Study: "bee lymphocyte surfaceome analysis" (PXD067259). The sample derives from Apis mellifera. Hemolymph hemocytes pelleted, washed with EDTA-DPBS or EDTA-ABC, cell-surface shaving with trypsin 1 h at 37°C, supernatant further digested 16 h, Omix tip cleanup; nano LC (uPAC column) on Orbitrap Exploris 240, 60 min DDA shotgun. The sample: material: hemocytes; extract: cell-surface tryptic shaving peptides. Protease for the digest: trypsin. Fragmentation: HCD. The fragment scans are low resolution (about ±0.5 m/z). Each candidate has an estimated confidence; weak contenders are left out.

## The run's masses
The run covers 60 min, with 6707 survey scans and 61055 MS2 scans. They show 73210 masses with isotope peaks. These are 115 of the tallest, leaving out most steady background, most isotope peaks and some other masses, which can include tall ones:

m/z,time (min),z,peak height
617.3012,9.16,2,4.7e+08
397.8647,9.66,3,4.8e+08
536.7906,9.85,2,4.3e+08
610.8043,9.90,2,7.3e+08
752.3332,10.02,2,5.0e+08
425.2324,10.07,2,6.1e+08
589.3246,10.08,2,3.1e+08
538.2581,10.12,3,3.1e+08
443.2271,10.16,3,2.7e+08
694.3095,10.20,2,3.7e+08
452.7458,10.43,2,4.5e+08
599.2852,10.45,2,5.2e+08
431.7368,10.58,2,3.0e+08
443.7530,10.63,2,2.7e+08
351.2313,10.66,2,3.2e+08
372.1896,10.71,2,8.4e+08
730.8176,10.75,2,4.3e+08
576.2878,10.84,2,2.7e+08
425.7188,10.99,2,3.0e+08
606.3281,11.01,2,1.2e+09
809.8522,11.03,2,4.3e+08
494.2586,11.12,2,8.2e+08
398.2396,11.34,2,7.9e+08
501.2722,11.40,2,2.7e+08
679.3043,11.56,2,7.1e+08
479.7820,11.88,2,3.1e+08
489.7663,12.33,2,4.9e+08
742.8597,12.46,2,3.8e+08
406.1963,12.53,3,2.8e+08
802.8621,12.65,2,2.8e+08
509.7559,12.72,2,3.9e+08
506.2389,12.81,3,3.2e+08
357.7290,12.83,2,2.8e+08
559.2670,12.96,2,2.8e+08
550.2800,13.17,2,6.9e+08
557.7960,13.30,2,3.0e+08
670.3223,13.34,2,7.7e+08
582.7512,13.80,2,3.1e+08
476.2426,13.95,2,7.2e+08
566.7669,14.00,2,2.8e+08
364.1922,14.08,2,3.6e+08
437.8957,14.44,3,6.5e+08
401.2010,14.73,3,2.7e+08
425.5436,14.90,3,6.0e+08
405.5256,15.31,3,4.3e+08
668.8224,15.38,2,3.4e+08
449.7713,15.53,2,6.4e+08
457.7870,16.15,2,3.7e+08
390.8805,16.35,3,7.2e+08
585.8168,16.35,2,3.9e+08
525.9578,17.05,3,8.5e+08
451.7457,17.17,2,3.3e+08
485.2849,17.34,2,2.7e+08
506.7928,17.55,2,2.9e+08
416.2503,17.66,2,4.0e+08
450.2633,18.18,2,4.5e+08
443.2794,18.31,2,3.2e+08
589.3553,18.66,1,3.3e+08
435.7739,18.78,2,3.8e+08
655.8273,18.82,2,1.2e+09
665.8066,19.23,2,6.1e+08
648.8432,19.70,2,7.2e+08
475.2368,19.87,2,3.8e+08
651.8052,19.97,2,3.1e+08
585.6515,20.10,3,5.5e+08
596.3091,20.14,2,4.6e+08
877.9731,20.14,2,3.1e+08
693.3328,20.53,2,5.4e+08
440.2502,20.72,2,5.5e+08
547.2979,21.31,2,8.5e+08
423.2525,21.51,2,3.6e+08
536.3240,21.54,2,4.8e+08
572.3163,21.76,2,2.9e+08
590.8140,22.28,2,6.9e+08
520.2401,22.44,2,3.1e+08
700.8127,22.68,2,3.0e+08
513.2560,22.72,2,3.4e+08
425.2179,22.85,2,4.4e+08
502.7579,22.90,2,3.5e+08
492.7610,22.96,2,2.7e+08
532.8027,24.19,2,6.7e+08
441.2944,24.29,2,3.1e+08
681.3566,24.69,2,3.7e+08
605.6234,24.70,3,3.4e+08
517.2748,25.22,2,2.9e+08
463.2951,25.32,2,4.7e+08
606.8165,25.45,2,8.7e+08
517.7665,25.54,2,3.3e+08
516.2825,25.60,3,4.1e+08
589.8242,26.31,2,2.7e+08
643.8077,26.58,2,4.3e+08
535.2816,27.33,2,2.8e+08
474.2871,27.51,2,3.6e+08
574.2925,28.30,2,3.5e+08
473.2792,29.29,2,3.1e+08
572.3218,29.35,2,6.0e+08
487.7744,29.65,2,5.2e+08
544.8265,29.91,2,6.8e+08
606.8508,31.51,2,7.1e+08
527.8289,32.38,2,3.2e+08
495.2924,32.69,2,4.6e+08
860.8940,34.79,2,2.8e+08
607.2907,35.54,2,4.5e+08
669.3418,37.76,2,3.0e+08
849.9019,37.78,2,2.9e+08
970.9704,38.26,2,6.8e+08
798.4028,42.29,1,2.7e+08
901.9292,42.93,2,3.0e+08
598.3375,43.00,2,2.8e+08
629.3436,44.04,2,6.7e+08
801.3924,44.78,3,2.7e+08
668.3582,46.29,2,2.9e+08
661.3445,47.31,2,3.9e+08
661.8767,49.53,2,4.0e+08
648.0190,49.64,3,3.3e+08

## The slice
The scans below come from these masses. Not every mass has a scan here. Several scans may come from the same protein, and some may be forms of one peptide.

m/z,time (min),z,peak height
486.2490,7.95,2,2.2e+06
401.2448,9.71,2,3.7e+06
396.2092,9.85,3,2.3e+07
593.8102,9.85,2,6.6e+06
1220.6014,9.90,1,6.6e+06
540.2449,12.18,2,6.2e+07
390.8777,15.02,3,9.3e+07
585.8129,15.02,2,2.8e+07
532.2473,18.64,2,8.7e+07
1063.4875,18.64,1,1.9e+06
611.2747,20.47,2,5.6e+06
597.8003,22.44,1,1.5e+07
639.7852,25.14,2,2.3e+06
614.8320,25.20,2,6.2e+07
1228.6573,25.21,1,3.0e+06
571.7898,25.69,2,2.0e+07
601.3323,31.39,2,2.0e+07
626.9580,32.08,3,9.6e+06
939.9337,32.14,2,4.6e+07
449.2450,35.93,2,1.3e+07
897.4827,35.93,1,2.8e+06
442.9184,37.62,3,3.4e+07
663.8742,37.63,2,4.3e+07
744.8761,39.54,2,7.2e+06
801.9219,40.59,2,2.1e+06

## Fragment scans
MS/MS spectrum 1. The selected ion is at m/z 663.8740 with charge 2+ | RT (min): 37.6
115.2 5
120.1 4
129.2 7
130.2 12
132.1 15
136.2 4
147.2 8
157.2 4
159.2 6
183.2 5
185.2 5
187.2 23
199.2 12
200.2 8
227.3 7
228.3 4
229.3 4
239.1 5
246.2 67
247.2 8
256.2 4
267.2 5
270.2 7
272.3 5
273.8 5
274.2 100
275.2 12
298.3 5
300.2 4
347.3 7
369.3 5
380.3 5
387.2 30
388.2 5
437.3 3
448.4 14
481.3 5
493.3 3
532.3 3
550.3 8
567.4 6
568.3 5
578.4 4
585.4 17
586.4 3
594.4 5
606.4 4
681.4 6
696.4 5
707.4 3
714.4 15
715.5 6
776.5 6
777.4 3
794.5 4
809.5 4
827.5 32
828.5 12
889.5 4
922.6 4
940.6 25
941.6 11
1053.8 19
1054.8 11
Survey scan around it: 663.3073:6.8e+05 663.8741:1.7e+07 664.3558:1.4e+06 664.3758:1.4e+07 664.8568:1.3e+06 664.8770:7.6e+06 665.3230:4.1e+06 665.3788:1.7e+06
Fragment ions: 147.2 = y1; 347.3 = y3; 448.4 = y4; 585.4 = y5; 714.4 = y6; 827.5 = y7; 940.6 = y8; 1053.8 = y9; 274.2 = b2; 387.2 = b3; 129.2 = y1-H2O; 130.2 = y1-NH3; 567.4 = y5-H2O; 696.4 = y6-H2O; 809.5 = y7-H2O; 922.6 = y8-H2O; 256.2 = b2-H2O; 369.3 = b3-H2O; 246.2 = a2; 159.2 = W immonium; 388.2 = b3+i; 586.4 = y5+i; 715.5 = y6+i; 828.5 = y7+i; 941.6 = y8+i; 1054.8 = y9+i
Assignment: SWLILEHTSLK
Reliability: firm, 99%

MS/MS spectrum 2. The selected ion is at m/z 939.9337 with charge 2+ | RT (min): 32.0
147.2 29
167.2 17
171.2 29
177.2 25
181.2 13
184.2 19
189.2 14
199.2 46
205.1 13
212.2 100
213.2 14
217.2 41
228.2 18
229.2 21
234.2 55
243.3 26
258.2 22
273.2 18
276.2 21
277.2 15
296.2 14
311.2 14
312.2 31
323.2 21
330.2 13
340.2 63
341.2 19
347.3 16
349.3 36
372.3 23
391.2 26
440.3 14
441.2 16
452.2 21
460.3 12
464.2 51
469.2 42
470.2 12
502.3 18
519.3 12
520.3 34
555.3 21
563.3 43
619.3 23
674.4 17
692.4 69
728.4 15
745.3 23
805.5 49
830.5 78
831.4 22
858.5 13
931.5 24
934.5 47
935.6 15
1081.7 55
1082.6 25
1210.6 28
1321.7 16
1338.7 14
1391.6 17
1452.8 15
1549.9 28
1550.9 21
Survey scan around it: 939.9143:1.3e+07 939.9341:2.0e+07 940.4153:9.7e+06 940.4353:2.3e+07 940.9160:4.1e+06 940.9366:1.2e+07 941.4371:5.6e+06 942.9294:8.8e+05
Fragment ions: 147.2 = y1; 234.2 = y2; 349.3 = y3; 464.2 = y4; 563.3 = y5; 692.4 = y6; 805.5 = y7; 934.5 = y8; 1081.7 = y9; 1210.6 = y10; 1338.7 = y11; 1452.8 = y12; 1549.9 = y13; 217.2 = b2; 330.2 = b3; 674.4 = y6-H2O; 1321.7 = y11-NH3; 199.2 = b2-H2O; 312.2 = b3-H2O; 189.2 = a2; 935.6 = y8+i; 1082.6 = y9+i; 1550.9 = y13+i
Assignment: ESIPNQEFEIEVDDSK
Reliability: firm, 99%

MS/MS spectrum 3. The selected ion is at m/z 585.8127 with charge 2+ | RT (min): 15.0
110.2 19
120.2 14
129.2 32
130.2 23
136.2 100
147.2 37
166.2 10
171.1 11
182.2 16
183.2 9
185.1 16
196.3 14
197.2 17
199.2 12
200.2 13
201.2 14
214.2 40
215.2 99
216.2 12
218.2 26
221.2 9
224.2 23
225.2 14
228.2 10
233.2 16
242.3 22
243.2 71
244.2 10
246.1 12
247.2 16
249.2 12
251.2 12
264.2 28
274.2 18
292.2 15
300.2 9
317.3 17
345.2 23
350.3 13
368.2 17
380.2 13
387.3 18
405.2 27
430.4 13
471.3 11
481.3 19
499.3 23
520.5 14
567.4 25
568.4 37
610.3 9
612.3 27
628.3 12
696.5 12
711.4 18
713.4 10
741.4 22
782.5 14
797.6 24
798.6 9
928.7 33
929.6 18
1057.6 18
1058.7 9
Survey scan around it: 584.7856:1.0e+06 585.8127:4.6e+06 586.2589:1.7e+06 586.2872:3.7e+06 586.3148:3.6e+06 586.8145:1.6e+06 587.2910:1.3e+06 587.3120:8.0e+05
Fragment ions: 147.2 = y1; 218.2 = y2; 317.3 = y3; 430.4 = y4; 567.4 = y5; 696.5 = y6; 797.6 = y7; 928.7 = y8; 1057.6 = y9; 243.2 = b2; 741.4 = b6; 129.2 = y1-H2O; 200.2 = y2-H2O; 201.2 = y2-NH3; 300.2 = y3-NH3; 215.2 = a2; 713.4 = a6; 110.2 = H immonium; 798.6 = y7+i; 929.6 = y8+i; 1058.7 = y9+i
Assignment: IEMTEHIVAK
Reliability: firm, 99%

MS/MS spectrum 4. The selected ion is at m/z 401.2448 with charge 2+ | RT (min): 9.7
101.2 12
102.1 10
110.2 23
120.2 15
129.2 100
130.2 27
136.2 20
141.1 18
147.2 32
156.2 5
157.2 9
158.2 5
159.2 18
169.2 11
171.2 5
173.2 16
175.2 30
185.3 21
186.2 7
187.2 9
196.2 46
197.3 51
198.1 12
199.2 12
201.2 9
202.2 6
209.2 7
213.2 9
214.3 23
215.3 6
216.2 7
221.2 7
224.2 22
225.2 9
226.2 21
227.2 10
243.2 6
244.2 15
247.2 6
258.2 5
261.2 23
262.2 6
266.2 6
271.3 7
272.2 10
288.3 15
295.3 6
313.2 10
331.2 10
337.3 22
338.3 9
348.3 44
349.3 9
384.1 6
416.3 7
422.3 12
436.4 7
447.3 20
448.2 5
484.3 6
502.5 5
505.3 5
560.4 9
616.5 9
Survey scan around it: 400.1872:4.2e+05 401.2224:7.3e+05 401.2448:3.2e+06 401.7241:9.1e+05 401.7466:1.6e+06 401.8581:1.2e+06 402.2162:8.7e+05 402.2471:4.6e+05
Fragment ions: 147.2 = y1; 261.2 = y2; 348.3 = y3; 447.3 = y4; 560.4 = y5; 129.2 = y1-H2O; 243.2 = y2-H2O; 244.2 = y2-NH3; 331.2 = y3-NH3; 436.4 = b4-H2O; 101.2 = a1; 214.3 = a2; 224.2 = b2-H2O or y4^2; 337.3 = b3-H2O or y6^2; 448.2 = y4+i
Assignment: QILVSNK
Reliability: firm, 99%

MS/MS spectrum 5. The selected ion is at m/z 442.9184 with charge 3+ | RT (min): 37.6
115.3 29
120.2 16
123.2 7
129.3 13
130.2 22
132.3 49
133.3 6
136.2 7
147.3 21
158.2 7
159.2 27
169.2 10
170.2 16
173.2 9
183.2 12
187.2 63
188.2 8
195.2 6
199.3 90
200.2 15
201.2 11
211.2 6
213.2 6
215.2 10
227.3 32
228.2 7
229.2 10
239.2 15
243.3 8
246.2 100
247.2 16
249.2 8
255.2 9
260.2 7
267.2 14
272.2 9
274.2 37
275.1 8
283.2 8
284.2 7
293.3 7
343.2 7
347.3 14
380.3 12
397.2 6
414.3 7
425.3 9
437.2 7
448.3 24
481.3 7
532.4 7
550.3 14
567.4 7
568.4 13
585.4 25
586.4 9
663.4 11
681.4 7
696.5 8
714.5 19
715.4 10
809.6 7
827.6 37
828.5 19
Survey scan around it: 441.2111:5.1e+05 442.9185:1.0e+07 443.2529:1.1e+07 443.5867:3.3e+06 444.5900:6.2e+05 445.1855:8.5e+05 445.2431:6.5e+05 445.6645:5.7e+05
The same neutral mass as scan 1, in a different charge state and at about the same time. Shared peaks include scan 1's b2, y1, y3, y4, y5, y6 and y7.
Fragment ions: 147.3 = y1; 260.2 = y2; 347.3 = y3; 448.3 = y4; 585.4 = y5; 293.3 = y5^2; 714.5 = y6; 827.6 = y7; 274.2 = b2; 243.3 = y2-NH3; 567.4 = y5-H2O; 568.4 = y5-NH3; 696.5 = y6-H2O; 809.6 = y7-H2O; 246.2 = a2; 159.2 = W immonium; 586.4 = y5+i; 715.4 = y6+i; 828.5 = y7+i
Assignment: SWLILEHTSLK
Reliability: firm, 99%

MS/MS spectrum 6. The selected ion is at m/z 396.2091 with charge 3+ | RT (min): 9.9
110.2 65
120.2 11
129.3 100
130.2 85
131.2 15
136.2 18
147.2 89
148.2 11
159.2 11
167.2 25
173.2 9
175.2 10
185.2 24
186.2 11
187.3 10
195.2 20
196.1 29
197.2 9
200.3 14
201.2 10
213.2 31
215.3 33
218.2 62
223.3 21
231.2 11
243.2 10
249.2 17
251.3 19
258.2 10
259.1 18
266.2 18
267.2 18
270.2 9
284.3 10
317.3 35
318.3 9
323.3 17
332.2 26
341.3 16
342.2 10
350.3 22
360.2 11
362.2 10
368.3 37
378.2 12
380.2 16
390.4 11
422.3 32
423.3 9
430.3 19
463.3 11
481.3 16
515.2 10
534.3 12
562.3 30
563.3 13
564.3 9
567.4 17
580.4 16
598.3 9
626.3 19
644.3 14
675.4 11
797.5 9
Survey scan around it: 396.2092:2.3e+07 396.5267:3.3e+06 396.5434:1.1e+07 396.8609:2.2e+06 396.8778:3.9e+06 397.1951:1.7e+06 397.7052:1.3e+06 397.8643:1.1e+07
Against scan 3, this peptide measures about 15.99 Da heavier. Shared peaks include scan 3's b2, y1, y2, y3, y4, y5 and y7.
Fragment ions: 147.2 = y1; 218.2 = y2; 317.3 = y3; 430.3 = y4; 567.4 = y5; 284.3 = y5^2; 797.5 = y7; 243.2 = b2; 129.3 = y1-H2O; 215.3 = a2; 362.2 = a3; 110.2 = H immonium
Assignment: IEM(+15.99)TEHIVAK
Reliability: firm, 99%

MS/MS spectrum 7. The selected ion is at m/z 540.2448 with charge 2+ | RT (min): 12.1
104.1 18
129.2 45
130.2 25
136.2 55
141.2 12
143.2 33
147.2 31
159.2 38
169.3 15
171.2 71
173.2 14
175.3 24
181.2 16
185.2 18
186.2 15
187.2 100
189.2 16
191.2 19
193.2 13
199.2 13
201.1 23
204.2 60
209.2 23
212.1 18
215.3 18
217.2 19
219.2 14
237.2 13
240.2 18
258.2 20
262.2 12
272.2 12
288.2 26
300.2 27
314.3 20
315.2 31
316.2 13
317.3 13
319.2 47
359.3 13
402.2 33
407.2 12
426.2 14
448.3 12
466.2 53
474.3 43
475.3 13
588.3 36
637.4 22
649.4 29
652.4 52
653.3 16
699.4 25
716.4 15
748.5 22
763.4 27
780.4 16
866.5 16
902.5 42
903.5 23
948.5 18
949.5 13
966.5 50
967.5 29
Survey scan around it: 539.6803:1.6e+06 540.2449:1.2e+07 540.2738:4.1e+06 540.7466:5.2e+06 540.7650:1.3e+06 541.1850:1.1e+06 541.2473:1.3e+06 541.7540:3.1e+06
Fragment ions: 147.2 = y1; 204.2 = y2; 319.2 = y3; 466.2 = y4; 652.4 = y5; 780.4 = y6; 966.5 = y8; 171.2 = b2; 300.2 = b3; 129.2 = y1-H2O; 448.3 = y4-H2O; 143.2 = a2; 272.2 = a3; 159.2 = W immonium; 653.3 = y5+i; 967.5 = y8+i
Assignment: LGEQWM(+15.99)DGK
Reliability: firm, 99%

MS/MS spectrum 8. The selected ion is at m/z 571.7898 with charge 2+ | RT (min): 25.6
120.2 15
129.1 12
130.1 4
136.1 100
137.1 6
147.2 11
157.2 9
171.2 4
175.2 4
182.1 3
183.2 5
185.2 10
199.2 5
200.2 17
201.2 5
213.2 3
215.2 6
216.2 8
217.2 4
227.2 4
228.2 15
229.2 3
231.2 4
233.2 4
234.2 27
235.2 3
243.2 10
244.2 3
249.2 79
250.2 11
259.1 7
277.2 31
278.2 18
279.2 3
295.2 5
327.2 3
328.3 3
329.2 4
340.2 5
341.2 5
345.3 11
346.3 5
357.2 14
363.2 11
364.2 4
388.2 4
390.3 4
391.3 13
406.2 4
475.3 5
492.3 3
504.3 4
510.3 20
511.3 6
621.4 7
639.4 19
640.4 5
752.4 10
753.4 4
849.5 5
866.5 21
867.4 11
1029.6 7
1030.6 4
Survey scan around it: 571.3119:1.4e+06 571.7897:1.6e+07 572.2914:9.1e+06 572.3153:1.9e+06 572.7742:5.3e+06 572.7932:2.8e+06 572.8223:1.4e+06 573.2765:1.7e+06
Fragment ions: 147.2 = y1; 234.2 = y2; 510.3 = y4; 639.4 = y5; 752.4 = y6; 866.5 = y7; 1029.6 = y8; 277.2 = b2; 391.3 = b3; 504.3 = b4; 129.1 = y1-H2O; 216.2 = y2-H2O; 345.3 = y3-H2O; 492.3 = y4-H2O; 621.4 = y5-H2O; 849.5 = y7-NH3; 259.1 = b2-H2O; 249.2 = a2; 363.2 = y3 or a3; 120.2 = F immonium; 136.1 = Y immonium; 511.3 = y4+i; 640.4 = y5+i; 753.4 = y6+i; 867.4 = y7+i; 1030.6 = y8+i
Assignment: LYNIEFESK
Reliability: firm, 99%

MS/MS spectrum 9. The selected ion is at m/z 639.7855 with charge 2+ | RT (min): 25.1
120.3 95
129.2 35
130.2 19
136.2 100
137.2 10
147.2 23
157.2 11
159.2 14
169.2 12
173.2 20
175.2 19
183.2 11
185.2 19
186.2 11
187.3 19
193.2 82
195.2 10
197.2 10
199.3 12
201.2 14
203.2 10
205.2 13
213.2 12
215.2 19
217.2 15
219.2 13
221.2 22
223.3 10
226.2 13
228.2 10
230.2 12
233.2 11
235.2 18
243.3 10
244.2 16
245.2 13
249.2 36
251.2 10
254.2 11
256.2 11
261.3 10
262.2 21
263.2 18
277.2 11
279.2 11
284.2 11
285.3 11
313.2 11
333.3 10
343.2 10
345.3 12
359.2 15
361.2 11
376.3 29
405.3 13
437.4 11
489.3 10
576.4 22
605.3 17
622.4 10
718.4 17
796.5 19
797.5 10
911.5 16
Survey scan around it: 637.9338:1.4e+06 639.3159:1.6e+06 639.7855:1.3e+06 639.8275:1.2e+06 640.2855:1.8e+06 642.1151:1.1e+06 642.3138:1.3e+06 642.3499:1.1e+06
Fragment ions: 147.2 = y1; 262.2 = y2; 376.3 = y3; 489.3 = y4; 576.4 = y5; 796.5 = y7; 911.5 = y8; 221.2 = b2; 129.2 = y1-H2O; 244.2 = y2-H2O; 359.2 = y3-NH3; 203.2 = b2-H2O; 193.2 = a2; 120.3 = F immonium; 136.2 = Y immonium; 797.5 = y7+i
Assignment: GYFDGYSINDK
Reliability: firm, 99%

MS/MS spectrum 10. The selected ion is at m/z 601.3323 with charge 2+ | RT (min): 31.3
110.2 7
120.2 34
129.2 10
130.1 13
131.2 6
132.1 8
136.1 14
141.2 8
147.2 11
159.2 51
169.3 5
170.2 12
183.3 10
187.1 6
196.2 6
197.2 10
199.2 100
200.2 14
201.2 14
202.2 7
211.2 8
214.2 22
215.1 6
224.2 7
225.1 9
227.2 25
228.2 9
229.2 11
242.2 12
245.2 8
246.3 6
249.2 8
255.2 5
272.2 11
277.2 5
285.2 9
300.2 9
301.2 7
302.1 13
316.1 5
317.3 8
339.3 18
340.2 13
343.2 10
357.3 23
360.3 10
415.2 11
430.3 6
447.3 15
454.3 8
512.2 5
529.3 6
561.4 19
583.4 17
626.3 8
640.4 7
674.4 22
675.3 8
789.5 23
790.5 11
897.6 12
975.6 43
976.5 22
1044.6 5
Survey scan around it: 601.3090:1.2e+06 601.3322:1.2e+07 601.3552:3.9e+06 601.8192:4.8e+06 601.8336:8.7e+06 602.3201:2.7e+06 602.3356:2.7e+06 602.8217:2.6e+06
Fragment ions: 147.2 = y1; 246.3 = y2; 360.3 = y3; 447.3 = y4; 561.4 = y5; 674.4 = y6; 789.5 = y7; 975.6 = y8; 227.2 = b2; 129.2 = y1-H2O; 130.1 = y1-NH3; 229.2 = y2-NH3; 343.2 = y3-NH3; 430.3 = y4-NH3; 199.2 = a2; 159.2 = W immonium; 675.3 = y6+i; 790.5 = y7+i; 976.5 = y8+i
Assignment: IIWDINSNVK
Reliability: firm, 99%

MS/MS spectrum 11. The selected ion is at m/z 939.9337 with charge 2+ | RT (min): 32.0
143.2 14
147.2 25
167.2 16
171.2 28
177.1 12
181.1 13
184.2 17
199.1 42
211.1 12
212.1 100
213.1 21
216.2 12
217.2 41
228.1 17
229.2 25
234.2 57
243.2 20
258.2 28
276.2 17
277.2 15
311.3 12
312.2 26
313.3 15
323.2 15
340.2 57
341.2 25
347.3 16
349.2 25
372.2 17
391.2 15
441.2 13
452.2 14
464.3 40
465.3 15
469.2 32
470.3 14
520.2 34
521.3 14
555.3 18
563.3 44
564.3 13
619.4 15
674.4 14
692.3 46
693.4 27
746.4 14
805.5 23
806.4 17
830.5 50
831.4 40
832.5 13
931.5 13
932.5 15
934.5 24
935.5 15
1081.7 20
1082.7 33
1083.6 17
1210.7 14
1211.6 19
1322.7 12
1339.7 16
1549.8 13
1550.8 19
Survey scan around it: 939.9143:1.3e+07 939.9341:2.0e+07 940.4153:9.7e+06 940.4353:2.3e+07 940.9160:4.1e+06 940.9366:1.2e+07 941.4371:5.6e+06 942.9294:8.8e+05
The same precursor as scan 2 and at about the same time. Shared peaks include that scan's y4, y5, y6, y7, y8, y9, y10 and y13.
Fragment ions: 147.2 = y1; 234.2 = y2; 349.2 = y3; 464.3 = y4; 563.3 = y5; 692.3 = y6; 805.5 = y7; 934.5 = y8; 1081.7 = y9; 1210.7 = y10; 1549.8 = y13; 217.2 = b2; 216.2 = y2-H2O; 674.4 = y6-H2O; 199.1 = b2-H2O; 312.2 = b3-H2O; 465.3 = y4+i; 564.3 = y5+i; 693.4 = y6+i; 935.5 = y8+i
Assignment: ESIPNQEFEIEVDDSK
Reliability: firm, 99%

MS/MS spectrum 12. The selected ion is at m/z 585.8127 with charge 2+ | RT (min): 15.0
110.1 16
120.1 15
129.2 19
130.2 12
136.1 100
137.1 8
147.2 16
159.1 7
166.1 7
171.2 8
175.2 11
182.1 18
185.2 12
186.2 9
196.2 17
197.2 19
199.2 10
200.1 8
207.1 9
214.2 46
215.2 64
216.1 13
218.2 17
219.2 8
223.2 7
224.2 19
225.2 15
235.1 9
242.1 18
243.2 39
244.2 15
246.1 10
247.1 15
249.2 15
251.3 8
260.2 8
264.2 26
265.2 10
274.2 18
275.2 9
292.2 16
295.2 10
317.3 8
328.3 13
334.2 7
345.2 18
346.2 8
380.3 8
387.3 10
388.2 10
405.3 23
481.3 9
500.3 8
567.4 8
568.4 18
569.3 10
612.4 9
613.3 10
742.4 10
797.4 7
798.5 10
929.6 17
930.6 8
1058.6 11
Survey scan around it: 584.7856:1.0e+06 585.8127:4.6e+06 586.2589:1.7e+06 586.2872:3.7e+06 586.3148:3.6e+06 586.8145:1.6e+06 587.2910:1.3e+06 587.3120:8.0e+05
Same precursor as scan 3 and at about the same time. Recurring here: scan 3's b2, y1, y2, y3, y5 and y7.
Fragment ions: 147.2 = y1; 218.2 = y2; 317.3 = y3; 567.4 = y5; 797.4 = y7; 243.2 = b2; 129.2 = y1-H2O; 215.2 = a2; 110.1 = H immonium
Assignment: IEMTEHIVAK
Reliability: firm, 99%

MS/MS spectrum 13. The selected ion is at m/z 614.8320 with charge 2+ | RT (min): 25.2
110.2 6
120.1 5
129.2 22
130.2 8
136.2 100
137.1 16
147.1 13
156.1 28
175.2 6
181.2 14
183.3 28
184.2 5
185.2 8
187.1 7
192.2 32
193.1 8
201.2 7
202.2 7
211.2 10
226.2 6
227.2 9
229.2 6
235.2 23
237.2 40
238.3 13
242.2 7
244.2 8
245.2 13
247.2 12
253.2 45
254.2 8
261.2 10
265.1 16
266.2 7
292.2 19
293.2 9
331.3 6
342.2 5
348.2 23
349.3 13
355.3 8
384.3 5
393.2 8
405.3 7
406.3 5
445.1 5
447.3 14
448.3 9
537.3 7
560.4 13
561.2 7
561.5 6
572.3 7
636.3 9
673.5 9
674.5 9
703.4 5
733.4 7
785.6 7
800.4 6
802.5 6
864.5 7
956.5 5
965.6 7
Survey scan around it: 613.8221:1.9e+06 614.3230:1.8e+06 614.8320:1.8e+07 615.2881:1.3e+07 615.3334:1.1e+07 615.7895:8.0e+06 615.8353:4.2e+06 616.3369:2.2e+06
Relative to scan 4, the neutral mass is about 427.17 Da heavier. The peaks in common include that scan's y1, y2, y3, y4 and y5.
Fragment ions: 147.1 = y1; 261.2 = y2; 348.2 = y3; 447.3 = y4; 560.4 = y5; 673.5 = y6; 265.1 = b2; 129.2 = y1-H2O; 244.2 = y2-NH3; 247.2 = b2-H2O; 864.5 = b7-NH3; 237.2 = a2
Assignment: YTYQILVSNK
Reliability: firm, 99%

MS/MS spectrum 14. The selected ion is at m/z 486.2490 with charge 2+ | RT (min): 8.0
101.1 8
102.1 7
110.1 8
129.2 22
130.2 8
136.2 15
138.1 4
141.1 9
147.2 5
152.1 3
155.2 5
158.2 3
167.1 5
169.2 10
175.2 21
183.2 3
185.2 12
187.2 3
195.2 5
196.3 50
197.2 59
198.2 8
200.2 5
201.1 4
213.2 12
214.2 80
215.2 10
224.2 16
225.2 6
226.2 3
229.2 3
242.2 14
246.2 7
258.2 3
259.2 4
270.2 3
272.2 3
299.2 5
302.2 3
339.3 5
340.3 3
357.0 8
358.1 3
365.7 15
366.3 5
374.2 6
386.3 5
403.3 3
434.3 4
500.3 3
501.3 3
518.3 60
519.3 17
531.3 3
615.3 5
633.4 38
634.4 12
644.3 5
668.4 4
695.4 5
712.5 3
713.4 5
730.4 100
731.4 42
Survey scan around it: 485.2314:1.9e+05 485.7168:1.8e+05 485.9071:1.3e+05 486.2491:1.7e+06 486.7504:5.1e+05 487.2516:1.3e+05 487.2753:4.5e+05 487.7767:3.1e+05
Fragment ions: 175.2 = y1; 246.2 = y2; 374.2 = y3; 518.3 = y5; 633.4 = y6; 730.4 = y7; 365.7 = y7^2; 242.2 = b2; 339.3 = b3; 158.2 = y1-NH3; 500.3 = y5-H2O; 501.3 = y5-NH3; 615.3 = y6-H2O; 712.5 = y7-H2O; 713.4 = y7-NH3; 224.2 = b2-H2O; 101.1 = a1; 214.2 = a2; 519.3 = y5+i; 634.4 = y6+i; 731.4 = y7+i
Assignment: QLPDGSQAR
Reliability: firm, 99%

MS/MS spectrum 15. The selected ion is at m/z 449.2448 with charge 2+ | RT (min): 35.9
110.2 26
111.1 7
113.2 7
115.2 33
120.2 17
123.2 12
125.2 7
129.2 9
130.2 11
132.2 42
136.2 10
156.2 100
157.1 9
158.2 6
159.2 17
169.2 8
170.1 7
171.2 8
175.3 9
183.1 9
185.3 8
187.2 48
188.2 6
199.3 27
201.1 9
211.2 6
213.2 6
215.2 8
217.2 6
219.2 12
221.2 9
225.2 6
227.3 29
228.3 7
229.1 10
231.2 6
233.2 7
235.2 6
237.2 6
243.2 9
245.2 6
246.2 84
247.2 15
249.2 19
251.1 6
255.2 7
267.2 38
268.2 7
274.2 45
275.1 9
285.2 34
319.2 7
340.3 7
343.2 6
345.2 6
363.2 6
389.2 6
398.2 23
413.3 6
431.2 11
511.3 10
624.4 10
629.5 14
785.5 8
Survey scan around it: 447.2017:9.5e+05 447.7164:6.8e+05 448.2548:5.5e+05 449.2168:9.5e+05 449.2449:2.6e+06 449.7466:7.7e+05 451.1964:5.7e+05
Against scan 5, the neutral mass is about 429.26 Da lighter. The peaks in common include scan 5's b2. Moved by the same mass: that scan's y5 to 156.2 (y1 here), y6 to 285.2 (y2 here), y7 to 398.2 (y3 here).
Fragment ions: 156.2 = y1; 285.2 = y2; 398.2 = y3; 511.3 = y4; 624.4 = y5; 274.2 = b2; 267.2 = y2-H2O; 246.2 = a2; 110.2 = H immonium; 159.2 = W immonium
Assignment: SWLILEH
Reliability: firm, 98%

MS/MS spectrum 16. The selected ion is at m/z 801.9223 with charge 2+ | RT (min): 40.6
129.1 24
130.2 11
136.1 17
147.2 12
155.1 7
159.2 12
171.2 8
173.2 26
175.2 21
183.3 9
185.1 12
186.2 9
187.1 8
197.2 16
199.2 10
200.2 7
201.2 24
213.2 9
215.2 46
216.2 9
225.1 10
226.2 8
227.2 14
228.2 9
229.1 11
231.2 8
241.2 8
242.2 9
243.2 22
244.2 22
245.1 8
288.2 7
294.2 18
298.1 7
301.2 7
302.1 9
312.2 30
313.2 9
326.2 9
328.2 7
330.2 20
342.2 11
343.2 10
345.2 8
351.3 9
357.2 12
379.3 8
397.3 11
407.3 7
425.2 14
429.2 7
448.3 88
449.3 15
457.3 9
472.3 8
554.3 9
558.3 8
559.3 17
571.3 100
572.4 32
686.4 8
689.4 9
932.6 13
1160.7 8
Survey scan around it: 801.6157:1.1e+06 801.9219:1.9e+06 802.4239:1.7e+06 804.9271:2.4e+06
Fragment ions: 147.2 = y1; 294.2 = y2; 351.3 = y3; 448.3 = y4; 689.4 = y6; 932.6 = y8; 1160.7 = y10; 243.2 = b2; 330.2 = b3; 129.1 = y1-H2O; 558.3 = y5-H2O; 559.3 = y5-NH3; 225.1 = b2-H2O; 312.2 = b3-H2O; 425.2 = b4-H2O; 554.3 = b5-H2O; 215.2 = a2; 302.1 = a3; 449.3 = y4+i
Assignment: EISLEVDQLQPGFK
Reliability: firm, 99%

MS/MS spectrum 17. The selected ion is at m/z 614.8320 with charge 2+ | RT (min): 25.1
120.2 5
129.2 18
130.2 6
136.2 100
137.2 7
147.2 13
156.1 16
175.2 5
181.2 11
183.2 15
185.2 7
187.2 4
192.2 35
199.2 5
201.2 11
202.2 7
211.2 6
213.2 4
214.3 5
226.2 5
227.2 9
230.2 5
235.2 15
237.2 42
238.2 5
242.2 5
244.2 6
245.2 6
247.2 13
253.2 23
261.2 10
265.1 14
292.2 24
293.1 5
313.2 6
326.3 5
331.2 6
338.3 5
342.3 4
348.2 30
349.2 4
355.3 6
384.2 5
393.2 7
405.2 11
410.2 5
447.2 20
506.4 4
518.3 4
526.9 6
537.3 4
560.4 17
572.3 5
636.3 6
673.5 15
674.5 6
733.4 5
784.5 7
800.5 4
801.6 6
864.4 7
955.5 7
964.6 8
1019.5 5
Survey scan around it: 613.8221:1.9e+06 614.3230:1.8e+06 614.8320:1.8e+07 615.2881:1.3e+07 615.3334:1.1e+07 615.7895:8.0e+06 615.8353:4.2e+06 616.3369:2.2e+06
The same precursor as scan 13 and at about the same time. Recurring here: scan 13's b2, y1, y2, y3, y4, y5 and y6.
Fragment ions: 147.2 = y1; 261.2 = y2; 348.2 = y3; 447.2 = y4; 560.4 = y5; 673.5 = y6; 801.6 = y7; 964.6 = y8; 265.1 = b2; 244.2 = y2-NH3; 331.2 = y3-NH3; 784.5 = y7-NH3; 247.2 = b2-H2O; 410.2 = b3-H2O; 864.4 = b7-NH3; 237.2 = a2; 674.5 = y6+i
Assignment: YTYQILVSNK
Reliability: firm, 99%

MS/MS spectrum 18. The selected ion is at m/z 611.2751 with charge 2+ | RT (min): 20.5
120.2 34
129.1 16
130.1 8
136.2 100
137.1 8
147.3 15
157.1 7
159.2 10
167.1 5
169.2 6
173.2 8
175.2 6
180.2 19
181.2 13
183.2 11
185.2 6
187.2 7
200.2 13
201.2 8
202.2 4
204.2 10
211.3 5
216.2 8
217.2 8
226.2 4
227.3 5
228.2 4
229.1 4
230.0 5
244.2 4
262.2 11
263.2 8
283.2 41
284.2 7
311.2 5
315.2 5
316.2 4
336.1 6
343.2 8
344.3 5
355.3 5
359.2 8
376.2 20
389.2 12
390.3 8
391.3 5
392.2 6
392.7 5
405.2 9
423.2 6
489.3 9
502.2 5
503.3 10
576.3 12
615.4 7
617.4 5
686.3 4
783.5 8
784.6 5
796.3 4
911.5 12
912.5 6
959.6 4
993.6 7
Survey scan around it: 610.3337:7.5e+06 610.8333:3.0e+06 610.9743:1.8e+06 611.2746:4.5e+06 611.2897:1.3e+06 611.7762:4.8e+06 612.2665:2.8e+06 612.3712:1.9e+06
Against scan 9, this peptide measures about 57.02 Da lighter. Recurring here: scan 9's y1, y2, y3, y4, y5, y7 and y8.
Fragment ions: 147.3 = y1; 262.2 = y2; 376.2 = y3; 489.3 = y4; 576.3 = y5; 796.3 = y7; 911.5 = y8; 311.2 = b2; 129.1 = y1-H2O; 244.2 = y2-H2O; 359.2 = y3-NH3; 283.2 = a2; 120.2 = F immonium; 912.5 = y8+i
Assignment: YFDGYSINDK
Reliability: firm, 99%

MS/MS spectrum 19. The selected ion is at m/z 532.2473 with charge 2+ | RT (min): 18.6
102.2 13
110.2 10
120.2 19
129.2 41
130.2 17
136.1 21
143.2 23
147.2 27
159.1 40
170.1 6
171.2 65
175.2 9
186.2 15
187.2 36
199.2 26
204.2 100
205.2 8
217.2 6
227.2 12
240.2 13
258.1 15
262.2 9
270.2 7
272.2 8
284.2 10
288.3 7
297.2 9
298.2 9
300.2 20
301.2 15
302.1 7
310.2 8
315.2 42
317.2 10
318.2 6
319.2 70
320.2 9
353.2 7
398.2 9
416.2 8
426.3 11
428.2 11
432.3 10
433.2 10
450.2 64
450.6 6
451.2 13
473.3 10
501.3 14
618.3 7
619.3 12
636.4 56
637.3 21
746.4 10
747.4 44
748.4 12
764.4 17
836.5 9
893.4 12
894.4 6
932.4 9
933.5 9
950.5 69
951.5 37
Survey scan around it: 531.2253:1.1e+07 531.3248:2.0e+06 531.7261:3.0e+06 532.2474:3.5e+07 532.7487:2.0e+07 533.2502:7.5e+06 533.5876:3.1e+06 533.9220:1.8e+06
Against scan 7, the neutral mass is about 16.00 Da lighter. The peaks in common include that scan's b2, b3, y1, y2 and y3. Moved by the same mass: scan 7's y4 to 450.2, y5 to 636.4, y6 to 764.4, y8 to 950.5.
Fragment ions: 147.2 = y1; 204.2 = y2; 319.2 = y3; 450.2 = y4; 636.4 = y5; 764.4 = y6; 893.4 = y7; 950.5 = y8; 171.2 = b2; 300.2 = b3; 428.2 = b4; 129.2 = y1-H2O; 186.2 = y2-H2O; 187.2 = y2-NH3; 432.3 = y4-H2O; 433.2 = y4-NH3; 618.3 = y5-H2O; 619.3 = y5-NH3; 746.4 = y6-H2O; 747.4 = y6-NH3; 932.4 = y8-H2O; 143.2 = a2; 272.2 = a3; 159.1 = W immonium; 637.3 = y5+i; 748.4 = y6-NH3+i; 894.4 = y7+i; 951.5 = y8+i
Assignment: LGEQWMDGK
Reliability: firm, 99%

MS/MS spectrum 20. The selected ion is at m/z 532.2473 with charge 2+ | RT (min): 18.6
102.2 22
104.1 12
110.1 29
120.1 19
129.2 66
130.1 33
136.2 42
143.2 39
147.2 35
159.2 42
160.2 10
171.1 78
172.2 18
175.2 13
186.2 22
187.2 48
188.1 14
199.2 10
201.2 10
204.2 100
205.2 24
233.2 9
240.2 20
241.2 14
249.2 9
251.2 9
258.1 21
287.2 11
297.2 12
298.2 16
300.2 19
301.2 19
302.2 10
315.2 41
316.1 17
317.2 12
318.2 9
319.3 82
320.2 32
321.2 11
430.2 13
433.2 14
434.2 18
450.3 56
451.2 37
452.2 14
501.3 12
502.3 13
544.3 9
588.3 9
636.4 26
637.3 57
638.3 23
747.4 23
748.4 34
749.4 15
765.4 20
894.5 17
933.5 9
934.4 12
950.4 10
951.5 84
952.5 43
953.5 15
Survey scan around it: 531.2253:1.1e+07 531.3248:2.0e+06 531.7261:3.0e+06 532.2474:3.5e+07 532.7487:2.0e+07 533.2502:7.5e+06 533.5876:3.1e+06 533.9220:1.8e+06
Same precursor as scan 19 and at about the same time. Recurring here: scan 19's b2, b3, y1, y2, y3, y4, y5 and y8.
Fragment ions: 147.2 = y1; 204.2 = y2; 319.3 = y3; 450.3 = y4; 636.4 = y5; 950.4 = y8; 171.1 = b2; 300.2 = b3; 129.2 = y1-H2O; 186.2 = y2-H2O; 187.2 = y2-NH3; 301.2 = y3-H2O; 747.4 = y6-NH3; 933.5 = y8-NH3; 143.2 = a2; 104.1 = M immonium; 159.2 = W immonium
Assignment: LGEQWMDGK
Reliability: firm, 99%

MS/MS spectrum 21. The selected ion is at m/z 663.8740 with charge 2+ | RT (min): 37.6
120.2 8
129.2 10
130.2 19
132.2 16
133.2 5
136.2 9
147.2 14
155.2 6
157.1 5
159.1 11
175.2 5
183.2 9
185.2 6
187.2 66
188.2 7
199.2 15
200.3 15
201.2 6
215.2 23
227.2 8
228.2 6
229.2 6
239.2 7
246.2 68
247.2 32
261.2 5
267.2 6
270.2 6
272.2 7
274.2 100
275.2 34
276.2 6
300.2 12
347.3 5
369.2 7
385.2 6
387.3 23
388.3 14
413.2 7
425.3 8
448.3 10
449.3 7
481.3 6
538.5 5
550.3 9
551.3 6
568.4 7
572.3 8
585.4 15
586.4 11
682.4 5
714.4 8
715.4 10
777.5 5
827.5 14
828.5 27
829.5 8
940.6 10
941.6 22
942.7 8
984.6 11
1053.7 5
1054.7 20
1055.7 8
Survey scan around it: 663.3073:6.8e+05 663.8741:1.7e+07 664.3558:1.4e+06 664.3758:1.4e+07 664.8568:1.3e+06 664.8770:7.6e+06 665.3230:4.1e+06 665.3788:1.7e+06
The same precursor as scan 1 and at about the same time. Shared peaks include that scan's b3, y1, y3, y4, y5, y7, y8 and y9.
Fragment ions: 147.2 = y1; 347.3 = y3; 448.3 = y4; 585.4 = y5; 827.5 = y7; 940.6 = y8; 1053.7 = y9; 274.2 = b2; 387.3 = b3; 129.2 = y1-H2O; 130.2 = y1-NH3; 568.4 = y5-NH3; 369.2 = b3-H2O; 246.2 = a2; 159.1 = W immonium
Assignment: SWLILEHTSLK
Reliability: firm, 99%

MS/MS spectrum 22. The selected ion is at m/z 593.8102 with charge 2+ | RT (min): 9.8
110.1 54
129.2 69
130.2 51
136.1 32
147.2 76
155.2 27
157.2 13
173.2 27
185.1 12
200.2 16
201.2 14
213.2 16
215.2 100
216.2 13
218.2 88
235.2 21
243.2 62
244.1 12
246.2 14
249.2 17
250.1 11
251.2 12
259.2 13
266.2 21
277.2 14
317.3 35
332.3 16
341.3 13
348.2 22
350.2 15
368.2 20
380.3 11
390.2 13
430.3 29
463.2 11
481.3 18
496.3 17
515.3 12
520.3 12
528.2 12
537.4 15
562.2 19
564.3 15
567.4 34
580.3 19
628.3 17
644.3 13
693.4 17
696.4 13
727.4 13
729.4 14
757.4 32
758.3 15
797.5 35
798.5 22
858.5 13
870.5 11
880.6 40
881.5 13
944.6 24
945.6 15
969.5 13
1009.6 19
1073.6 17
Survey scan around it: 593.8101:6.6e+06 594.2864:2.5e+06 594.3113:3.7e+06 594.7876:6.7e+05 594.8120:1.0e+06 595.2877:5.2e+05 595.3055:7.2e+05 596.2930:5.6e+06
The same neutral mass as scan 6, at another charge and at about the same time. The peaks in common include scan 6's b2, y1, y2, y3, y4, y5 and y7.
Fragment ions: 147.2 = y1; 218.2 = y2; 317.3 = y3; 430.3 = y4; 567.4 = y5; 696.4 = y6; 797.5 = y7; 944.6 = y8; 1073.6 = y9; 537.4 = y9^2; 243.2 = b2; 390.2 = b3; 757.4 = b6; 870.5 = b7; 969.5 = b8; 129.2 = y1-H2O; 200.2 = y2-H2O; 215.2 = a2; 463.2 = a4; 729.4 = a6; 110.1 = H immonium; 758.3 = b6+i; 798.5 = y7+i; 945.6 = y8+i
Assignment: IEM(+15.99)TEHIVAK
Reliability: firm, 99%

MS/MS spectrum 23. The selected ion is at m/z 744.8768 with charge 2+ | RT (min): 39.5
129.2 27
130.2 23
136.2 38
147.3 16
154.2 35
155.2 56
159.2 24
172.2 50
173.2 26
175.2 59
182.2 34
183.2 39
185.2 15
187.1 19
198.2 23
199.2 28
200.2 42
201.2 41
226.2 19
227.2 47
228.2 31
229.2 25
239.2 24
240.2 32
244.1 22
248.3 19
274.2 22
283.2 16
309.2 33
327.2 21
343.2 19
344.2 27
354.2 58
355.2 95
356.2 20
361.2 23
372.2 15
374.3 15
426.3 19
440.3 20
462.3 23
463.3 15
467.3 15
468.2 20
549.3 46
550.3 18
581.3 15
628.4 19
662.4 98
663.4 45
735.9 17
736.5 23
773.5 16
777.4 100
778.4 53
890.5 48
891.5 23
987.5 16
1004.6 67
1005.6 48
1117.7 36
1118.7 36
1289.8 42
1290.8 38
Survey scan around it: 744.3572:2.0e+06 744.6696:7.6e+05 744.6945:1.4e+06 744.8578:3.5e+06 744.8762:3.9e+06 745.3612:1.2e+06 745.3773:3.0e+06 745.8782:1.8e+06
Fragment ions: 175.2 = y1; 361.2 = y2; 462.3 = y3; 549.3 = y4; 662.4 = y5; 777.4 = y6; 890.5 = y7; 1004.6 = y8; 1117.7 = y9; 1289.8 = y11; 200.2 = b2; 372.2 = b4; 343.2 = y2-H2O; 987.5 = y8-NH3; 182.2 = b2-H2O; 239.2 = b3-H2O; 240.2 = b3-NH3; 354.2 = b4-H2O; 355.2 = b4-NH3; 467.3 = b5-H2O; 468.2 = b5-NH3; 581.3 = b6-H2O; 172.2 = a2; 344.2 = a4 or y2-NH3; 735.9 = p-H2O^2; 159.2 = W immonium; 356.2 = b4-NH3+i; 550.3 = y4+i; 663.4 = y5+i; 778.4 = y6+i; 891.5 = y7+i; 1005.6 = y8+i; 1290.8 = y11+i
Assignment: QAGDLNIDLSTWR
Reliability: firm, 99%

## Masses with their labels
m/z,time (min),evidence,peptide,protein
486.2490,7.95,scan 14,QLPDGSQAR,Hemocytin isoform X1 (A0A7M7GRN2)
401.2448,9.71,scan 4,QILVSNK,Hemocytin isoform X1 (A0A7M7GRN2)
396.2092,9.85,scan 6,IEM(+15.99)TEHIVAK,Hemocytin isoform X1 (A0A7M7GRN2)
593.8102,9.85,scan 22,IEM(+15.99)TEHIVAK,Hemocytin isoform X1 (A0A7M7GRN2)
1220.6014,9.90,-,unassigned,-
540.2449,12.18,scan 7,LGEQWM(+15.99)DGK,Hemocytin isoform X1 (A0A7M7GRN2)
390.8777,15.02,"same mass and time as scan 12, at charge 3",IEMTEHIVAK,Hemocytin isoform X1 (A0A7M7GRN2)
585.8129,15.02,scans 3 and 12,IEMTEHIVAK,Hemocytin isoform X1 (A0A7M7GRN2)
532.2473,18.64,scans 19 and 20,LGEQWMDGK,Hemocytin isoform X1 (A0A7M7GRN2)
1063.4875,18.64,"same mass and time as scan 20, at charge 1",LGEQWMDGK,Hemocytin isoform X1 (A0A7M7GRN2)
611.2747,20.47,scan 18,YFDGYSINDK,Hemocytin isoform X1 (A0A7M7GRN2)
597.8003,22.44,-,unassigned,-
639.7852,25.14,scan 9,GYFDGYSINDK,Hemocytin isoform X1 (A0A7M7GRN2)
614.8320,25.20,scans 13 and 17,YTYQILVSNK,Hemocytin isoform X1 (A0A7M7GRN2)
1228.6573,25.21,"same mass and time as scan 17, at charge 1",YTYQILVSNK,Hemocytin isoform X1 (A0A7M7GRN2)
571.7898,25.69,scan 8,LYNIEFESK,Hemocytin isoform X1 (A0A7M7GRN2)
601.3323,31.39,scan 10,IIWDINSNVK,Hemocytin isoform X1 (A0A7M7GRN2)
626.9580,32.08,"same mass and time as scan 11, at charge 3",ESIPNQEFEIEVDDSK,Hemocytin isoform X1 (A0A7M7GRN2)
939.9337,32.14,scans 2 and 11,ESIPNQEFEIEVDDSK,Hemocytin isoform X1 (A0A7M7GRN2)
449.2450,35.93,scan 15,SWLILEH,Hemocytin isoform X1 (A0A7M7GRN2)
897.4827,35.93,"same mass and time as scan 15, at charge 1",SWLILEH,Hemocytin isoform X1 (A0A7M7GRN2)
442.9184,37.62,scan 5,SWLILEHTSLK,Hemocytin isoform X1 (A0A7M7GRN2)
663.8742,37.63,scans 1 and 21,SWLILEHTSLK,Hemocytin isoform X1 (A0A7M7GRN2)
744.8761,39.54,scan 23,QAGDLNIDLSTWR,Hemocytin isoform X1 (A0A7M7GRN2)
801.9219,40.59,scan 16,EISLEVDQLQPGFK,Hemocytin isoform X1 (A0A7M7GRN2)

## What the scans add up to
- Scans 1, 2, 3, 4, 5, 6, 7, 8, 9, 10, 11, 12, 13, 14, 15, 16, 17, 18, 19, 20, 21, 22 and 23: 14 peptides of Hemocytin isoform X1 (LOC411597, A0A7M7GRN2). These scans cover residues 2724-2733, 2749-2768, 2856-2868, 2979-2988, 3012-3027, 3036-3046, 3382-3395, 3450-3468 and 3470-3478 of its 3923 residues.